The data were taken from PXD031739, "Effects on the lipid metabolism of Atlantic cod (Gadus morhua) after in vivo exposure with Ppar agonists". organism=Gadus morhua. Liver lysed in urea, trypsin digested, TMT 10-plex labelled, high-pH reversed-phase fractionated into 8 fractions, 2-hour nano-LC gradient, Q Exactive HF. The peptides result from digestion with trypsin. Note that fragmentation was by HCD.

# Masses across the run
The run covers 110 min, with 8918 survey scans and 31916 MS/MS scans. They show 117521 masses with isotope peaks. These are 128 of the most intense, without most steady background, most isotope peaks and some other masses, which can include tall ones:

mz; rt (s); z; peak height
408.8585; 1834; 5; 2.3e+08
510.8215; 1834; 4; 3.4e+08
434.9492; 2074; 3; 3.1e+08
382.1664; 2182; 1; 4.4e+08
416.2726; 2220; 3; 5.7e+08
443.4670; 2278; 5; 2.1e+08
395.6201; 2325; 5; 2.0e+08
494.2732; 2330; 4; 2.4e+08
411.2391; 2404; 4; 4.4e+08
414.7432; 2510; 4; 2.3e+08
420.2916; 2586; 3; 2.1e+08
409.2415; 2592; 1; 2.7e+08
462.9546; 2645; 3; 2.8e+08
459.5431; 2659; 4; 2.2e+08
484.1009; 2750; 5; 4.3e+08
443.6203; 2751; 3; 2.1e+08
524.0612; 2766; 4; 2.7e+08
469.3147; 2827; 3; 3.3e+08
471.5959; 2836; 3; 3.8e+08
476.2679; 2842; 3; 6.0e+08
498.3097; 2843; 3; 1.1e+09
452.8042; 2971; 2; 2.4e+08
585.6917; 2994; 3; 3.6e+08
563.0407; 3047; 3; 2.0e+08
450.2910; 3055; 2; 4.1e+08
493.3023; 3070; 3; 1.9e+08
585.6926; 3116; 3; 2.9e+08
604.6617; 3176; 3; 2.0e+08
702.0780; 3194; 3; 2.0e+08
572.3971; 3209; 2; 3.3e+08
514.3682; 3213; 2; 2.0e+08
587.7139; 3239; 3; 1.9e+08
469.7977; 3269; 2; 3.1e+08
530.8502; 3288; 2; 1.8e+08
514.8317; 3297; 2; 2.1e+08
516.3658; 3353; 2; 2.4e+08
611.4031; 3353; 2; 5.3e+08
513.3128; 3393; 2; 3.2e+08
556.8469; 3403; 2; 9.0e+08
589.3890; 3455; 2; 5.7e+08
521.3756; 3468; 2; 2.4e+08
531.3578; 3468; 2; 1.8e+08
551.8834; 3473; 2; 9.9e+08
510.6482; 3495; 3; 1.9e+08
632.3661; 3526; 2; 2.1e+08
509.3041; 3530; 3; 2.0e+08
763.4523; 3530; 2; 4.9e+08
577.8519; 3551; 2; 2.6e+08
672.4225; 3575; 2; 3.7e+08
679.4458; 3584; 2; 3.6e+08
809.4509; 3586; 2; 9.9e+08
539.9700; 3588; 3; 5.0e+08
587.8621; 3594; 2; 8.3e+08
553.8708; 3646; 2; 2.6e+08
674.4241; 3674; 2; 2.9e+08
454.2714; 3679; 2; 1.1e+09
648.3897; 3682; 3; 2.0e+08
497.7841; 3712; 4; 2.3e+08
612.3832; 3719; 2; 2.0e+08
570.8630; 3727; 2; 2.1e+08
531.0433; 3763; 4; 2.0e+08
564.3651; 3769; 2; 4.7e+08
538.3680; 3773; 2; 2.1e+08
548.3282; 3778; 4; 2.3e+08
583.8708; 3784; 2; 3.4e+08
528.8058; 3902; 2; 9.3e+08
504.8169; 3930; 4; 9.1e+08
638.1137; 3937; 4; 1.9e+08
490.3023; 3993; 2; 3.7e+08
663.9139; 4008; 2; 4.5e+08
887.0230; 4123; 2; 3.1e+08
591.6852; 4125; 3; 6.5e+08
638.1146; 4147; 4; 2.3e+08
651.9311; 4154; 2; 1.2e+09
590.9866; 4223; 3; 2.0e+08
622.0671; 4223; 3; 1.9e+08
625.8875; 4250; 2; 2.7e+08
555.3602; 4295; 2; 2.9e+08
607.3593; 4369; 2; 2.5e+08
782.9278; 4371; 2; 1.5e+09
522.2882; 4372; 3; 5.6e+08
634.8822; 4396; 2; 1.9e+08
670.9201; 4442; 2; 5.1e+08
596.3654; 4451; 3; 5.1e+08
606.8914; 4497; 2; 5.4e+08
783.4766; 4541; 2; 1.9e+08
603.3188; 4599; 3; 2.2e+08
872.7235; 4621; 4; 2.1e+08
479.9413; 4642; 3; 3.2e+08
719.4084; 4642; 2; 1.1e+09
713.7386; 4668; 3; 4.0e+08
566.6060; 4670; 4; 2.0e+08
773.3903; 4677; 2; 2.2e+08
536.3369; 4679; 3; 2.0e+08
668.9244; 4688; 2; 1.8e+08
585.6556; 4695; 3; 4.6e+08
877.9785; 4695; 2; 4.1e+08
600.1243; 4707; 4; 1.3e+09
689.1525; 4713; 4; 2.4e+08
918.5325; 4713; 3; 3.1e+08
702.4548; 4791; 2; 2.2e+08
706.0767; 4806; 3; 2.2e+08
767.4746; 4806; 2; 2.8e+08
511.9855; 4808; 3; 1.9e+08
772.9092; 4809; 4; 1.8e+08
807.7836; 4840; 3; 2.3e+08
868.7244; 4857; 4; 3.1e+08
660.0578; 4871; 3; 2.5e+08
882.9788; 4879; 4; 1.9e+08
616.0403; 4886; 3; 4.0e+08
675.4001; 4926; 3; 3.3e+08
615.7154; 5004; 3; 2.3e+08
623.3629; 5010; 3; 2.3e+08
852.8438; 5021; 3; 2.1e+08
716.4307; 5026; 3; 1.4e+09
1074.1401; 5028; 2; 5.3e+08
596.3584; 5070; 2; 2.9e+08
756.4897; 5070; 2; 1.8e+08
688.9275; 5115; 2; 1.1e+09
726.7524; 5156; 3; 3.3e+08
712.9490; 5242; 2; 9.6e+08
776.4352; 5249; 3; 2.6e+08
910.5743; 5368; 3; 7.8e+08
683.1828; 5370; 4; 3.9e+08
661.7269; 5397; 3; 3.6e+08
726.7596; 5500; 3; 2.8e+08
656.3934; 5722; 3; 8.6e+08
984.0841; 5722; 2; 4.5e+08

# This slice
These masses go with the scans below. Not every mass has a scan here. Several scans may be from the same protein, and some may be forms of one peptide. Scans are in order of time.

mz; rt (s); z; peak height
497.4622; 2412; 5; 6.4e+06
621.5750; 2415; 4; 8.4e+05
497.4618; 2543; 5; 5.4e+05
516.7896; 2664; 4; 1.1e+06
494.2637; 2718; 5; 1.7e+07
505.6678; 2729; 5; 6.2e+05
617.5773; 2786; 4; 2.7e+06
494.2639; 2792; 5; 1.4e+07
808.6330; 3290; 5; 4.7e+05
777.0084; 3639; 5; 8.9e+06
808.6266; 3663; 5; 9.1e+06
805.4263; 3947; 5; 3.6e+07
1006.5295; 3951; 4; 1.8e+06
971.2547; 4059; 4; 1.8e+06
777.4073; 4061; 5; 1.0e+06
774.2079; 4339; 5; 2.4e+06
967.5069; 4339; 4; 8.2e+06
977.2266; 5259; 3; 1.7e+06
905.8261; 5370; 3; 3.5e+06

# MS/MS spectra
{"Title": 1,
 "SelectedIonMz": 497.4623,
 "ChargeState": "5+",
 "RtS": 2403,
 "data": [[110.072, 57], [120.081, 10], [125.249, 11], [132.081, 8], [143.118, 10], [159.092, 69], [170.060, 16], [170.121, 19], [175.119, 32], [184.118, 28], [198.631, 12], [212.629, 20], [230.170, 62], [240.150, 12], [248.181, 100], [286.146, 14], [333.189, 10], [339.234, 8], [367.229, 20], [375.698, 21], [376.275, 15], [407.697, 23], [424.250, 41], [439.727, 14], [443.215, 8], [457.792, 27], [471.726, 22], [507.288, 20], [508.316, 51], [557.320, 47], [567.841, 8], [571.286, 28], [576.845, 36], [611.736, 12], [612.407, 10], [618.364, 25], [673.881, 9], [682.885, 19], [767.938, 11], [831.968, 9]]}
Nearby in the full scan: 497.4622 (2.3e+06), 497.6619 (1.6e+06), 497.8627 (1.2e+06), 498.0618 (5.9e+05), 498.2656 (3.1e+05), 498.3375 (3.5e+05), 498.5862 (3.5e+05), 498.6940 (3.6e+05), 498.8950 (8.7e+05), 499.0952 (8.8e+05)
Best match: [TMT6plex]-HGM[Oxidation]WGAGLEM[Oxidation]HTK[TMT6plex]PWVR
How sure: very strong, 99%
Protein: Betaine--homocysteine S-methyltransferase 1 (LOC115545185, A0A8C4Z5D6)
Assigned peaks: {"110.07": "immonium H", "159.09": "immonium W", "175.12": "y1", "184.12": "b1^2+", "212.63": "b2^2+", "230.17": "tag ion", "286.15": "b3^2+", "339.23": "a1", "367.23": "b1", "407.70": "b5^2+", "424.25": "b2", "443.22": "b6^2+", "457.79": "y5^2+", "471.73": "b7^2+", "507.29": "b3-CH4SO", "508.32": "y6^2+", "557.32": "y4", "567.84": "y7-H2O^2+", "571.29": "b3", "576.85": "y7^2+"}

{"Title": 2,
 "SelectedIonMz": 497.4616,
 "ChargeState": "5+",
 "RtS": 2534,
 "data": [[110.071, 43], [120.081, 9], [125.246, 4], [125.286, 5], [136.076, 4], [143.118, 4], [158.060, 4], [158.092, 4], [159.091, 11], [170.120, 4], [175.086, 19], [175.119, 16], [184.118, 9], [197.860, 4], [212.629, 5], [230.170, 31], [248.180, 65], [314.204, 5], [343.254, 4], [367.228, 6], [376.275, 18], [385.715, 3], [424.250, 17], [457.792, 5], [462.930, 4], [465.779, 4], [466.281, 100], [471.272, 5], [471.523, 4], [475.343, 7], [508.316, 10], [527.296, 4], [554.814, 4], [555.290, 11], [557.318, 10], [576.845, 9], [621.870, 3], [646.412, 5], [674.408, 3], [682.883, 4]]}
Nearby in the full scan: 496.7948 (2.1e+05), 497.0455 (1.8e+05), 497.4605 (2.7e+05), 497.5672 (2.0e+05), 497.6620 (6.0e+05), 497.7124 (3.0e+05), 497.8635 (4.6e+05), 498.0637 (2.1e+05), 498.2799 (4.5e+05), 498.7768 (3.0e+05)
Same precursor as scan 1, but 2 min later. Shared peaks include that scan's b1^2+, b2, b2^2+, y1, y4, y5^2+, y6^2+ and y7^2+.
Best match: [TMT6plex]-HGM[Oxidation]WGAGLEM[Oxidation]HTK[TMT6plex]PWVR
How sure: strong, 85%
Other candidates: [TMT6plex]-HGMW[Oxidation]GAGLEM[Oxidation]HTK[TMT6plex]PWVR [very weak, 5%]
Positional isomers that this scan does not fully resolve.
Protein: Betaine--homocysteine S-methyltransferase 1 (LOC115545185, A0A8C4Z5D6)
Assigned peaks (top candidate): {"110.07": "immonium H", "158.09": "y1-NH3", "159.09": "immonium W", "175.12": "y1", "184.12": "b1^2+", "212.63": "b2^2+", "230.17": "tag ion", "367.23": "b1", "424.25": "b2", "457.79": "y5^2+", "508.32": "y6^2+", "557.32": "y4", "576.85": "y7^2+"}

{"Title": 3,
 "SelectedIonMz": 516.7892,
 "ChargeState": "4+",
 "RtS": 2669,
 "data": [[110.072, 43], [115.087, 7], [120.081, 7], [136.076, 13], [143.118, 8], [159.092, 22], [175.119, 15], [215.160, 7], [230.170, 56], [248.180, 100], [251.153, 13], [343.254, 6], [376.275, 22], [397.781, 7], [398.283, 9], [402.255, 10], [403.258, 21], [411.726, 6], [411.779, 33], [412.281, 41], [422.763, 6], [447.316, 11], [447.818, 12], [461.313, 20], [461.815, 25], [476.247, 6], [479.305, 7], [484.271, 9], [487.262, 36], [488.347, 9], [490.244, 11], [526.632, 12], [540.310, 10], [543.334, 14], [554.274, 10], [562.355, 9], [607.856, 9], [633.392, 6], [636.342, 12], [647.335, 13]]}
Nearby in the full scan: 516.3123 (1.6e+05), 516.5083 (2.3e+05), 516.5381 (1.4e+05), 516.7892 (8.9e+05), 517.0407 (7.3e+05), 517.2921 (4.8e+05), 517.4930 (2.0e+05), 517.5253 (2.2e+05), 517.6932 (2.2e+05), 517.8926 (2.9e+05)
Best match: [TMT6plex]-RDYWEQLK[TMT6plex]PASGR
How sure: very strong, 99%
Protein: Betaine--homocysteine S-methyltransferase 1 (LOC115545185, A0A8C4Z5D6)
Assigned peaks: {"136.08": "immonium Y", "159.09": "immonium W", "175.12": "y1", "230.17": "tag ion", "251.15": "b2^2+", "422.76": "y6^2+", "479.31": "y7^2+", "484.27": "b2-NH3", "487.26": "y5", "490.24": "b5^2+", "526.63": "b8^3+", "543.33": "y8^2+", "554.27": "b6^2+", "607.86": "y9^2+", "647.34": "b3-NH3"}

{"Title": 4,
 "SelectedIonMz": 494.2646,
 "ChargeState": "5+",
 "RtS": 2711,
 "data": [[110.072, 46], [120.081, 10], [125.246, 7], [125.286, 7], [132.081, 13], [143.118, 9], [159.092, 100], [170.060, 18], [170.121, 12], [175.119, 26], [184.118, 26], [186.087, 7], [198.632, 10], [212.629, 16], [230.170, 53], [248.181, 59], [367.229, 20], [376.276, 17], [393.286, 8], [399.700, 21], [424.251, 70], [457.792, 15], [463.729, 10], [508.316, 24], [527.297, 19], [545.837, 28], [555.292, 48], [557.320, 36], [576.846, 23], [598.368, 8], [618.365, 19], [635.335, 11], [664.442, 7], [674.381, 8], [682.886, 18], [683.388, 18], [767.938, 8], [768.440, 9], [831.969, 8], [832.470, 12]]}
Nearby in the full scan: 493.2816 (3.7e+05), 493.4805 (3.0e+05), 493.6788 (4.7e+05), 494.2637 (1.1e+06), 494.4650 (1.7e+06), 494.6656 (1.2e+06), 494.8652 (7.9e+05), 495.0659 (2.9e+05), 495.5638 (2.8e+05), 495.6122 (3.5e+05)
Against scan 2, this peptide measures about 15.99 Da lighter. Shared peaks include that scan's b1^2+, b2, b2^2+, y1, y4, y5^2+, y6^2+ and y7^2+.
Best match: [TMT6plex]-HGMWGAGLEM[Oxidation]HTK[TMT6plex]PWVR
How sure: very strong, 99%
Protein: Betaine--homocysteine S-methyltransferase 1 (LOC115545185, A0A8C4Z5D6)
Assigned peaks: {"110.07": "immonium H", "159.09": "immonium W", "175.12": "y1", "184.12": "b1^2+", "186.09": "int GAG", "212.63": "b2^2+", "230.17": "tag ion", "367.23": "b1", "399.70": "b5^2+", "424.25": "b2", "457.79": "y5^2+", "463.73": "b7^2+", "508.32": "y6^2+", "527.30": "a3", "555.29": "b3", "557.32": "y4", "576.85": "y7^2+"}

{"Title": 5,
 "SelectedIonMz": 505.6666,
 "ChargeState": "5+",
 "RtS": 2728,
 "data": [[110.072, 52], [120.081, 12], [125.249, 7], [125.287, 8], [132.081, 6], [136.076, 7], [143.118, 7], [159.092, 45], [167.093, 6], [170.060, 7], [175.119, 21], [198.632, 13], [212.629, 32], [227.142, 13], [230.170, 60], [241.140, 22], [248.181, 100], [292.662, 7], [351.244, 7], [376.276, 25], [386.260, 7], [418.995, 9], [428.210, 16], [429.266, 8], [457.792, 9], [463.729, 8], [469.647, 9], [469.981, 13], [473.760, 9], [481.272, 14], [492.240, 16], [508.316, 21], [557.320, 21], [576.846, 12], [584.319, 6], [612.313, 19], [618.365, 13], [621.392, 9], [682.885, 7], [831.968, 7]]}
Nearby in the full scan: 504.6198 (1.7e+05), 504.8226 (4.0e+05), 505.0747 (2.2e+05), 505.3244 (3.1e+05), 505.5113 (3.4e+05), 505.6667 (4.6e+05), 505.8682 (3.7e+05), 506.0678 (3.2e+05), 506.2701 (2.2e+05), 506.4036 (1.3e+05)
Against scan 1, this peptide measures about 41.02 Da heavier. The peaks in common include that scan's y1, y4, y5^2+, y6^2+ and y7^2+. Moved by the same mass, divided by the ion's charge: scan 1's b3 to 612.31, b5^2+ to 428.21, b6^2+ to 463.73, b7^2+ to 492.24.
Best match: [TMT6plex]-H[Carbamidomethyl]GMWGAGLEM[Oxidation]HTK[TMT6plex]PWVR
How sure: strong, 90%
Protein: Betaine--homocysteine S-methyltransferase 1 (LOC115545185, A0A8C4Z5D6)
Assigned peaks: {"110.07": "immonium H", "159.09": "immonium W", "175.12": "y1", "212.63": "b1^2+", "230.17": "tag ion", "241.14": "b2^2+", "428.21": "b5^2+", "457.79": "y5^2+", "463.73": "b6^2+", "481.27": "b2", "492.24": "b7^2+", "508.32": "y6^2+", "557.32": "y4", "576.85": "y7^2+", "584.32": "a3", "612.31": "b3"}

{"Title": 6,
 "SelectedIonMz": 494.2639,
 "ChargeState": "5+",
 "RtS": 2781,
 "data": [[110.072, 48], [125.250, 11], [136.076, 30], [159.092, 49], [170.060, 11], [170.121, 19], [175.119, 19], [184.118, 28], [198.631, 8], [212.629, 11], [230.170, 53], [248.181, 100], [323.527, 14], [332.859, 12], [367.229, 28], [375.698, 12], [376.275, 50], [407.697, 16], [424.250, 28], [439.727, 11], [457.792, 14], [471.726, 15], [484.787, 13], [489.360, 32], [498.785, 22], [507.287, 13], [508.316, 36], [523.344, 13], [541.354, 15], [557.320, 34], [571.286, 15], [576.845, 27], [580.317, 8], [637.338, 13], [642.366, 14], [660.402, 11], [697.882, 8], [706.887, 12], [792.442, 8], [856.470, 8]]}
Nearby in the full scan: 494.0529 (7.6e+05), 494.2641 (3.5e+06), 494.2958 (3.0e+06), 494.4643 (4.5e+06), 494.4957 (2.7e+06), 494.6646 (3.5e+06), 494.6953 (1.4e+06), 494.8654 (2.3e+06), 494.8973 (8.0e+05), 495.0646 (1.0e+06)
The same precursor as scan 4. A modification may sit on another residue here, which would move the fragments between the two sites. Shared peaks include scan 4's b1^2+, b2, b2^2+, y1, y4, y5^2+, y6^2+ and y7^2+.
Best match: [TMT6plex]-HGM[Oxidation]WGAGLEMHTK[TMT6plex]PWVR
How sure: very strong, 99%
Protein: Betaine--homocysteine S-methyltransferase 1 (LOC115545185, A0A8C4Z5D6)
Assigned peaks: {"110.07": "immonium H", "159.09": "immonium W", "175.12": "y1", "184.12": "b1^2+", "212.63": "b2^2+", "230.17": "tag ion", "367.23": "b1", "407.70": "b5^2+", "424.25": "b2", "457.79": "y5^2+", "471.73": "b7^2+", "507.29": "b3-CH4SO", "508.32": "y6^2+", "557.32": "y4", "571.29": "b3", "576.85": "y7^2+", "642.37": "y8^2+", "697.88": "y9-H2O^2+", "706.89": "y9^2+"}

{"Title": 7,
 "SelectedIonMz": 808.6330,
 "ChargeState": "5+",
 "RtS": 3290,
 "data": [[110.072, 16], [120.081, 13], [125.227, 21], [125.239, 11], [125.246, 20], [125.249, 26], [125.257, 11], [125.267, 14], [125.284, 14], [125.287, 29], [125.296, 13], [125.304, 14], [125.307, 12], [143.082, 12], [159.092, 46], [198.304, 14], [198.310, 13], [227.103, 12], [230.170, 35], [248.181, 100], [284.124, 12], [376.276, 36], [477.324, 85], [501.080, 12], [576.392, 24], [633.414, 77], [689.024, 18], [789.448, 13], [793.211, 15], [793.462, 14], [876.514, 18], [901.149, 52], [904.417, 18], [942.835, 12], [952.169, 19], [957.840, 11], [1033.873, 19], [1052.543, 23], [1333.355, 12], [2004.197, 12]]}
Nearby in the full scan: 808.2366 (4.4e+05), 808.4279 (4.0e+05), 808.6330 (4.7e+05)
Best match: [TMT6plex]-RDYWEQLK[TMT6plex]PASGRPLC[Carbamidomethyl]PSM[Oxidation]STPEGWGVTK[TMT6plex] at M+2
How sure: weak, 55%
Other candidates: none of these [weak, 45%]
Protein: Betaine--homocysteine S-methyltransferase 1 (LOC115545185, A0A8C4Z5D6), if the peptide is right
Assigned peaks: {"159.09": "immonium W", "230.17": "tag ion", "284.12": "int PEG", "376.28": "y1", "477.32": "y2", "576.39": "y3", "633.41": "y4", "789.45": "b8^2+", "876.51": "y6"}

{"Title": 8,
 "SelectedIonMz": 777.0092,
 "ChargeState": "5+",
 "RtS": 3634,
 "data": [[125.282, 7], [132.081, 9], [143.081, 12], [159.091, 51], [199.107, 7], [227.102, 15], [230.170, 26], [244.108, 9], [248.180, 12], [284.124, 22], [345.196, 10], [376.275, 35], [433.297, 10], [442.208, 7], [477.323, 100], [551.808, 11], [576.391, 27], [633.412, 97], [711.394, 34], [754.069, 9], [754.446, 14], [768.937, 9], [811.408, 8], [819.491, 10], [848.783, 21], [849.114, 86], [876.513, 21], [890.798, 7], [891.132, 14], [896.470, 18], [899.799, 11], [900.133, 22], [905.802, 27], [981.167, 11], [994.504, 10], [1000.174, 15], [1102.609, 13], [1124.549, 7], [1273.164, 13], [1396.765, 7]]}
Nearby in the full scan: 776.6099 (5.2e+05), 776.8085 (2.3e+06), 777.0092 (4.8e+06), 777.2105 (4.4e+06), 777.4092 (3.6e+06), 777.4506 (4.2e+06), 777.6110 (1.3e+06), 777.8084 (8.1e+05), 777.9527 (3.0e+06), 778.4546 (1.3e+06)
Best match: [TMT6plex]-DYWEQLK[TMT6plex]PASGRPLC[Carbamidomethyl]PSM[Oxidation]STPEGWGVTK[TMT6plex]
How sure: strong, 90%
Protein: Betaine--homocysteine S-methyltransferase 1 (LOC115545185, A0A8C4Z5D6)
Assigned peaks: {"159.09": "immonium W", "199.11": "int TP", "227.10": "int PE", "230.17": "tag ion", "244.11": "int GW", "284.12": "int PEG", "345.20": "b1", "376.28": "y1", "477.32": "y2", "551.81": "y8^2+", "576.39": "y3", "633.41": "y4", "711.39": "b7^2+", "754.07": "b15^3+", "811.41": "y13^2+", "819.49": "y5", "876.51": "y6", "1102.61": "y8"}

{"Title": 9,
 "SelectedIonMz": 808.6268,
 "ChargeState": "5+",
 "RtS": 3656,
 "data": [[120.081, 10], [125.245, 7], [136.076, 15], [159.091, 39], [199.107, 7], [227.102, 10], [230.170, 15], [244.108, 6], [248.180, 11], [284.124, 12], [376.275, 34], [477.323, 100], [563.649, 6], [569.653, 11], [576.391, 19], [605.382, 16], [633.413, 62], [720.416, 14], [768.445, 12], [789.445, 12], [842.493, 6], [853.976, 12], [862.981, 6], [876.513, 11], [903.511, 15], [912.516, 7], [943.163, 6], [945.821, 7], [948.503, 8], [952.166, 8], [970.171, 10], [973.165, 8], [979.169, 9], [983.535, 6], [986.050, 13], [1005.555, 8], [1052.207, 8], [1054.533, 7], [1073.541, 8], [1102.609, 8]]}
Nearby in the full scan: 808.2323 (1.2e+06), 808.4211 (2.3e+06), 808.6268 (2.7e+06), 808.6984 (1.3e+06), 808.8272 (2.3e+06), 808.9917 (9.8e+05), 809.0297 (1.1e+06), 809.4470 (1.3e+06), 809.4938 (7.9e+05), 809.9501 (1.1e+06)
Best match: [TMT6plex]-RDYWEQLK[TMT6plex]PASGRPLC[Carbamidomethyl]PSM[Oxidation]STPEGWGVTK[TMT6plex] at M+2
How sure: strong, 85%
Other candidates: none of these [very weak, 15%]
Protein: Betaine--homocysteine S-methyltransferase 1 (LOC115545185, A0A8C4Z5D6)
Assigned peaks: {"136.08": "immonium Y", "159.09": "immonium W", "199.11": "int TP", "227.10": "int PE", "230.17": "tag ion", "244.11": "int GW", "284.12": "int PEG", "376.28": "y1", "477.32": "y2", "576.39": "y3", "633.41": "y4", "789.45": "b8^2+", "876.51": "y6", "979.17": "b21^3+", "1005.56": "y7", "1054.53": "b23^3+", "1073.54": "b24^3+", "1102.61": "y8"}

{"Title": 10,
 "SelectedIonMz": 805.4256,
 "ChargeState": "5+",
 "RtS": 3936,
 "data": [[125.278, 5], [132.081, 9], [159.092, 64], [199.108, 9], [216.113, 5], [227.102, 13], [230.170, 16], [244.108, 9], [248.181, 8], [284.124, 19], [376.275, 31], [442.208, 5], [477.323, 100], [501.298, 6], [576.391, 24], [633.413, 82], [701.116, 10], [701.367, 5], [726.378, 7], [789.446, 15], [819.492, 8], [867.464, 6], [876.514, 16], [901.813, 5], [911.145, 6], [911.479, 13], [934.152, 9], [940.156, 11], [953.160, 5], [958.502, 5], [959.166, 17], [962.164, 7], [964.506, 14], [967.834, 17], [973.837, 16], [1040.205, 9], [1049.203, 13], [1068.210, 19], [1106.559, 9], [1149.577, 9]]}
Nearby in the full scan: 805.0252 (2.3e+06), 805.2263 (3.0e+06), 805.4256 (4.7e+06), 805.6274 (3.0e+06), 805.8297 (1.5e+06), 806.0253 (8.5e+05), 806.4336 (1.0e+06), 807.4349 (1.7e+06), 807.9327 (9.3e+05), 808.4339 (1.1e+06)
Best match: [TMT6plex]-RDYWEQLK[TMT6plex]PASGRPLC[Carbamidomethyl]PSMSTPEGWGVTK[TMT6plex] at M+2
How sure: strong, 90%
Protein: Betaine--homocysteine S-methyltransferase 1 (LOC115545185, A0A8C4Z5D6)
Assigned peaks: {"159.09": "immonium W", "199.11": "int TP", "216.11": "int GW-CO", "227.10": "int PE", "230.17": "tag ion", "244.11": "int GW", "284.12": "int PEG", "376.28": "y1", "477.32": "y2", "501.30": "b2", "576.39": "y3", "633.41": "y4", "789.45": "b8^2+", "819.49": "y5", "867.46": "b18^3+", "876.51": "y6", "911.15": "b19^3+", "911.48": "b19^3+ M+1", "940.16": "b20^3+", "973.84": "b21^3+", "1049.20": "b23^3+", "1068.21": "b24^3+"}

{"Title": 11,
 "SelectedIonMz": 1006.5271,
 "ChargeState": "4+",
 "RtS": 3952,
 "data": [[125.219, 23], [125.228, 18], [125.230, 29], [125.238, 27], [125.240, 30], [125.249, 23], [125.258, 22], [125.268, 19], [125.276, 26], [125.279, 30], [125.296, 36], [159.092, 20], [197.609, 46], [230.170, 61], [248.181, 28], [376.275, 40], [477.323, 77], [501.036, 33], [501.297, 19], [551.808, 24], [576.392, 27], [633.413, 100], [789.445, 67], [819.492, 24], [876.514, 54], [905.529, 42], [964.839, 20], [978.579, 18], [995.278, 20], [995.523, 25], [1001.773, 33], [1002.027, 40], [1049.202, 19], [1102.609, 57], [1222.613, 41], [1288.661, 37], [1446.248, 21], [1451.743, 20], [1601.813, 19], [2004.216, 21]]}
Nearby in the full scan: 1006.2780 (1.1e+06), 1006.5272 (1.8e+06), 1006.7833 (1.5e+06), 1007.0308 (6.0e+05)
Best match: [TMT6plex]-RDYWEQLK[TMT6plex]PASGRPLC[Carbamidomethyl]PSMSTPEGWGVTK[TMT6plex] at M+2
How sure: strong, 90%
Protein: Betaine--homocysteine S-methyltransferase 1 (LOC115545185, A0A8C4Z5D6)
Assigned peaks: {"159.09": "immonium W", "230.17": "tag ion", "376.28": "y1", "477.32": "y2", "501.30": "b2", "551.81": "y8^2+", "576.39": "y3", "633.41": "y4", "789.45": "b8^2+", "819.49": "y5", "876.51": "y6", "1001.77": "precursor-NH3^4+", "1002.03": "precursor-NH3^4+ M+1", "1049.20": "b23^3+", "1102.61": "y8", "1222.61": "y21^2+", "1451.74": "b21-NH3^2+", "1601.81": "b24^2+"}

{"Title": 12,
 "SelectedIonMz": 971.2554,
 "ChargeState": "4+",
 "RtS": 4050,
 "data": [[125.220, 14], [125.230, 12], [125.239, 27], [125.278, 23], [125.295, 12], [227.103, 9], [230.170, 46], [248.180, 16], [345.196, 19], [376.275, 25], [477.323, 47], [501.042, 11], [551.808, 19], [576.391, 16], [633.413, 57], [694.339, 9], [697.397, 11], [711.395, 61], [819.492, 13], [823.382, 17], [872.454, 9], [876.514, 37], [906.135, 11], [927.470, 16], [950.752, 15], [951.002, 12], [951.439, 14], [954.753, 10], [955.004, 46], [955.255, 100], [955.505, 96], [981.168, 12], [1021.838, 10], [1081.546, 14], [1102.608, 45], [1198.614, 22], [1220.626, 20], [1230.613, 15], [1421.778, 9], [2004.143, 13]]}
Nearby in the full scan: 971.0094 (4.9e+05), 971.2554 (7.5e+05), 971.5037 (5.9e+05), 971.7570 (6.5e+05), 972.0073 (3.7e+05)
Best match: [TMT6plex]-DYWEQLK[TMT6plex]PASGRPLC[Carbamidomethyl]PSM[Oxidation]STPEGWGVTK[TMT6plex] at M+1
How sure: strong, 85%
Other candidates: none of these [very weak, 15%]
Protein: Betaine--homocysteine S-methyltransferase 1 (LOC115545185, A0A8C4Z5D6)
Assigned peaks: {"227.10": "int PE", "230.17": "tag ion", "345.20": "b1", "376.28": "y1", "477.32": "y2", "551.81": "y8^2+", "576.39": "y3", "633.41": "y4", "694.34": "b3", "711.40": "b7^2+", "819.49": "y5", "823.38": "b4", "876.51": "y6", "951.44": "b5", "955.00": "precursor-CH4SO^4+", "955.26": "precursor-CH4SO^4+ M+1", "955.51": "precursor-CH4SO^4+ M+2", "1102.61": "y8", "1198.61": "y21-CH4SO^2+", "1230.61": "y21^2+", "1421.78": "b7"}

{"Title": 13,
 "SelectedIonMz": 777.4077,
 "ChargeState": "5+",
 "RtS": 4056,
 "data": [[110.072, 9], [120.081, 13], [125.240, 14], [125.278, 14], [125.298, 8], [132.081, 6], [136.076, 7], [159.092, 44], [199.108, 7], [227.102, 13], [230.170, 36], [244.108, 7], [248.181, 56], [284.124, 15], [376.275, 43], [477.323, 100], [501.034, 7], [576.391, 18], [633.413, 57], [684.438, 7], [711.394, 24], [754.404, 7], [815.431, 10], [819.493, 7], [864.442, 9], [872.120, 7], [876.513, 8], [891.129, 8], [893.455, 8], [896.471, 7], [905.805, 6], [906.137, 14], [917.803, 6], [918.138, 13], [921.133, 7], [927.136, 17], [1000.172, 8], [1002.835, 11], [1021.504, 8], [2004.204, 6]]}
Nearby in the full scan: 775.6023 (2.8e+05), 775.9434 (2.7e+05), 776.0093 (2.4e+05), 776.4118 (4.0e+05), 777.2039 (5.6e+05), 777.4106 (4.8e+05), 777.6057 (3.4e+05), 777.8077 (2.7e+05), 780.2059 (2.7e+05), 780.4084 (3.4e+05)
Best match: [TMT6plex]-DYWEQLK[TMT6plex]PASGRPLC[Carbamidomethyl]PSM[Oxidation]STPEGWGVTK[TMT6plex] at M+2
How sure: moderate, 80%
Other candidates: none of these [very weak, 20%]
Protein: Betaine--homocysteine S-methyltransferase 1 (LOC115545185, A0A8C4Z5D6), if the peptide is right
Assigned peaks: {"136.08": "immonium Y", "159.09": "immonium W", "199.11": "int TP", "227.10": "int PE", "230.17": "tag ion", "244.11": "int GW", "284.12": "int PEG", "376.28": "y1", "477.32": "y2", "576.39": "y3", "633.41": "y4", "711.39": "b7^2+", "815.43": "b17^3+", "819.49": "y5", "864.44": "b18^3+", "876.51": "y6", "893.46": "b19^3+", "927.14": "b20^3+", "1021.50": "b23^3+"}

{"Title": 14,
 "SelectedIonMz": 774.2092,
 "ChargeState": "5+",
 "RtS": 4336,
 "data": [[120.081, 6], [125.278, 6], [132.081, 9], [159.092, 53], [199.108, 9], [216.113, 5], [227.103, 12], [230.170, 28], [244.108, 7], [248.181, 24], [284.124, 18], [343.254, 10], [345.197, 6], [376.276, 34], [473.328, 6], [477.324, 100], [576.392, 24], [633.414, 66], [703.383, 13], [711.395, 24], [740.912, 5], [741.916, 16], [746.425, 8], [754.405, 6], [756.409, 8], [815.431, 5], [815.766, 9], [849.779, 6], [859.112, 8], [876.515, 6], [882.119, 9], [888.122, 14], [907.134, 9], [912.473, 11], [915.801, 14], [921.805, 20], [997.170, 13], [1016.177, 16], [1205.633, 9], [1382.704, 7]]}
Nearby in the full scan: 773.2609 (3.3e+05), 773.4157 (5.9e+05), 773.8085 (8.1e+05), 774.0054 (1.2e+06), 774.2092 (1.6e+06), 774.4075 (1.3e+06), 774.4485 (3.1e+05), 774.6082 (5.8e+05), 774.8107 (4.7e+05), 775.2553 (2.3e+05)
Best match: [TMT6plex]-DYWEQLK[TMT6plex]PASGRPLC[Carbamidomethyl]PSMSTPEGWGVTK[TMT6plex] at M+2
How sure: strong, 90%
Protein: Betaine--homocysteine S-methyltransferase 1 (LOC115545185, A0A8C4Z5D6)
Assigned peaks: {"159.09": "immonium W", "199.11": "int TP", "216.11": "int GW-CO", "227.10": "int PE", "230.17": "tag ion", "244.11": "int GW", "284.12": "int PEG", "345.20": "b1", "376.28": "y1", "477.32": "y2", "576.39": "y3", "633.41": "y4", "711.40": "b7^2+", "815.43": "b17^3+", "815.77": "b17^3+ M+1", "859.11": "b18^3+", "876.52": "y6", "888.12": "b19^3+", "921.81": "b20^3+", "997.17": "b22^3+", "1016.18": "b23^3+"}

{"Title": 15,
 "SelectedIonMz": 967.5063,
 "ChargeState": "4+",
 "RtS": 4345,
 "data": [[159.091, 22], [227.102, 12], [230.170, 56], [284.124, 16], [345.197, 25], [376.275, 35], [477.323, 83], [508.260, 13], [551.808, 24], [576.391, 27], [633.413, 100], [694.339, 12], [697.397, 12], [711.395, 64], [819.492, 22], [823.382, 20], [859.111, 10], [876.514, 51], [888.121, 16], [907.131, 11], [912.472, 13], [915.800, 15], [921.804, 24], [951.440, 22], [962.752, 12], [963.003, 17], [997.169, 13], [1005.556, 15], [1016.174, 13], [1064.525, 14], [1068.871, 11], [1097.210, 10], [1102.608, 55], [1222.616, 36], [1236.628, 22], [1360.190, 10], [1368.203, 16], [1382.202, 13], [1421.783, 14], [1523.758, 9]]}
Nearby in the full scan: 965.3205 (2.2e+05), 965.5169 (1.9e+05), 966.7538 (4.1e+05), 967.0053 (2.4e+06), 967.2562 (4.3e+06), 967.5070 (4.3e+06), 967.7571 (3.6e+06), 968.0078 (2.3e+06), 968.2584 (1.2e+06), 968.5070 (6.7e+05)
Best match: [TMT6plex]-DYWEQLK[TMT6plex]PASGRPLC[Carbamidomethyl]PSMSTPEGWGVTK[TMT6plex] at M+2
How sure: very strong, 99%
Protein: Betaine--homocysteine S-methyltransferase 1 (LOC115545185, A0A8C4Z5D6)
Assigned peaks: {"159.09": "immonium W", "227.10": "int PE", "230.17": "tag ion", "284.12": "int PEG", "345.20": "b1", "376.28": "y1", "477.32": "y2", "508.26": "b2", "551.81": "y8^2+", "576.39": "y3", "633.41": "y4", "694.34": "b3", "711.40": "b7^2+", "819.49": "y5", "823.38": "b4", "859.11": "b18^3+", "876.51": "y6", "888.12": "b19^3+", "921.80": "b20^3+", "951.44": "b5", "962.75": "precursor-NH3^4+", "963.00": "precursor-NH3^4+ M+1", "997.17": "b22^3+", "1005.56": "y7", "1016.17": "b23^3+", "1064.53": "b6", "1097.21": "b25^3+", "1102.61": "y8", "1222.62": "y21^2+", "1382.20": "b20^2+", "1421.78": "b7", "1523.76": "b23^2+"}

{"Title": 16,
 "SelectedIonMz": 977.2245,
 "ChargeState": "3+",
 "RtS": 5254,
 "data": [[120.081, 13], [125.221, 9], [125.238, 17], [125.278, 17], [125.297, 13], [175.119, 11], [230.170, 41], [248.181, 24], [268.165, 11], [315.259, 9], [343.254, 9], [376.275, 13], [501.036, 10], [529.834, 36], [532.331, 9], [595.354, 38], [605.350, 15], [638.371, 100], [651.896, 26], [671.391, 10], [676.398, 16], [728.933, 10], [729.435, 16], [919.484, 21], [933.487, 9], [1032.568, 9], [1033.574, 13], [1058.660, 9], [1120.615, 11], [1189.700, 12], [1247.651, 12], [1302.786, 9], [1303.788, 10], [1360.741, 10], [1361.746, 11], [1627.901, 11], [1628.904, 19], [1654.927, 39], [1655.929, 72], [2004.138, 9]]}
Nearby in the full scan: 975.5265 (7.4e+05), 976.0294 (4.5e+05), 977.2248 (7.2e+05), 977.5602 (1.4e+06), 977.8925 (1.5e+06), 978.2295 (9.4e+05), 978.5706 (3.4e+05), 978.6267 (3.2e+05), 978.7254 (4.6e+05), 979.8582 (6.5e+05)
Best match: [TMT6plex]-IFDTK[TMT6plex]PDPPVNTLLSQLAAQFR
How sure: strong, 90%
Protein: E3 ubiquitin-protein ligase TRIM39-like (LOC115534622, A0A8C5CGJ2)
Assigned peaks: {"120.08": "immonium F", "175.12": "y1", "230.17": "tag ion", "315.26": "a1", "343.25": "b1", "532.33": "b5^2+", "605.35": "b3", "638.37": "b7^2+", "671.39": "int DTK[TMT6plex]P", "1033.57": "y9", "1361.75": "y12", "1654.93": "y15", "1655.93": "y15 M+1"}

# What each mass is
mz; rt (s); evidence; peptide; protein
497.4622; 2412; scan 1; [TMT6plex]-HGM[Oxidation]WGAGLEM[Oxidation]HTK[TMT6plex]PWVR; Betaine--homocysteine S-methyltransferase 1 (A0A8C4Z5D6)
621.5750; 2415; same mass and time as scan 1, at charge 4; [TMT6plex]-HGM[Oxidation]WGAGLEM[Oxidation]HTK[TMT6plex]PWVR; Betaine--homocysteine S-methyltransferase 1 (A0A8C4Z5D6)
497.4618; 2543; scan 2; [TMT6plex]-HGM[Oxidation]WGAGLEM[Oxidation]HTK[TMT6plex]PWVR (site uncertain); Betaine--homocysteine S-methyltransferase 1 (A0A8C4Z5D6)
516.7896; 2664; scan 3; [TMT6plex]-RDYWEQLK[TMT6plex]PASGR; Betaine--homocysteine S-methyltransferase 1 (A0A8C4Z5D6)
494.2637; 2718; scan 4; [TMT6plex]-HGMWGAGLEM[Oxidation]HTK[TMT6plex]PWVR; Betaine--homocysteine S-methyltransferase 1 (A0A8C4Z5D6)
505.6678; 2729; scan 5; [TMT6plex]-H[Carbamidomethyl]GMWGAGLEM[Oxidation]HTK[TMT6plex]PWVR; Betaine--homocysteine S-methyltransferase 1 (A0A8C4Z5D6)
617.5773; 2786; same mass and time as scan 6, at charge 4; [TMT6plex]-HGM[Oxidation]WGAGLEMHTK[TMT6plex]PWVR; Betaine--homocysteine S-methyltransferase 1 (A0A8C4Z5D6)
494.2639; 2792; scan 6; [TMT6plex]-HGM[Oxidation]WGAGLEMHTK[TMT6plex]PWVR; Betaine--homocysteine S-methyltransferase 1 (A0A8C4Z5D6)
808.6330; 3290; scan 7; [TMT6plex]-RDYWEQLK[TMT6plex]PASGRPLC[Carbamidomethyl]PSM[Oxidation]STPEGWGVTK[TMT6plex] at M+2 (uncertain); Betaine--homocysteine S-methyltransferase 1 (A0A8C4Z5D6), if the peptide is right
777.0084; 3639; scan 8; [TMT6plex]-DYWEQLK[TMT6plex]PASGRPLC[Carbamidomethyl]PSM[Oxidation]STPEGWGVTK[TMT6plex]; Betaine--homocysteine S-methyltransferase 1 (A0A8C4Z5D6)
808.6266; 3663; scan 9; [TMT6plex]-RDYWEQLK[TMT6plex]PASGRPLC[Carbamidomethyl]PSM[Oxidation]STPEGWGVTK[TMT6plex] at M+2; Betaine--homocysteine S-methyltransferase 1 (A0A8C4Z5D6)
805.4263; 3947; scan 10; [TMT6plex]-RDYWEQLK[TMT6plex]PASGRPLC[Carbamidomethyl]PSMSTPEGWGVTK[TMT6plex] at M+2; Betaine--homocysteine S-methyltransferase 1 (A0A8C4Z5D6)
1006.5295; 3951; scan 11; [TMT6plex]-RDYWEQLK[TMT6plex]PASGRPLC[Carbamidomethyl]PSMSTPEGWGVTK[TMT6plex] at M+2; Betaine--homocysteine S-methyltransferase 1 (A0A8C4Z5D6)
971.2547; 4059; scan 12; [TMT6plex]-DYWEQLK[TMT6plex]PASGRPLC[Carbamidomethyl]PSM[Oxidation]STPEGWGVTK[TMT6plex] at M+1; Betaine--homocysteine S-methyltransferase 1 (A0A8C4Z5D6)
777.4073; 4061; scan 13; [TMT6plex]-DYWEQLK[TMT6plex]PASGRPLC[Carbamidomethyl]PSM[Oxidation]STPEGWGVTK[TMT6plex] at M+2 (uncertain); Betaine--homocysteine S-methyltransferase 1 (A0A8C4Z5D6), if the peptide is right
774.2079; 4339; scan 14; [TMT6plex]-DYWEQLK[TMT6plex]PASGRPLC[Carbamidomethyl]PSMSTPEGWGVTK[TMT6plex] at M+2; Betaine--homocysteine S-methyltransferase 1 (A0A8C4Z5D6)
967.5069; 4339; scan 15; [TMT6plex]-DYWEQLK[TMT6plex]PASGRPLC[Carbamidomethyl]PSMSTPEGWGVTK[TMT6plex] at M+2; Betaine--homocysteine S-methyltransferase 1 (A0A8C4Z5D6)
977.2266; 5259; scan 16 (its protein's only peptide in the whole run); [TMT6plex]-IFDTK[TMT6plex]PDPPVNTLLSQLAAQFR; E3 ubiquitin-protein ligase TRIM39-like (A0A8C5CGJ2) (rests on one peptide)
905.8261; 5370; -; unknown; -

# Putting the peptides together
- Scans 1, 2, 3, 4, 5, 6, 8, 9, 10, 11, 12, 14 and 15: 4 peptides of Betaine--homocysteine S-methyltransferase 1 (LOC115545185, A0A8C4Z5D6). These scans cover residues 323-339 and 344-372 of its 402 residues. Scans 7 and 13 may belong here too.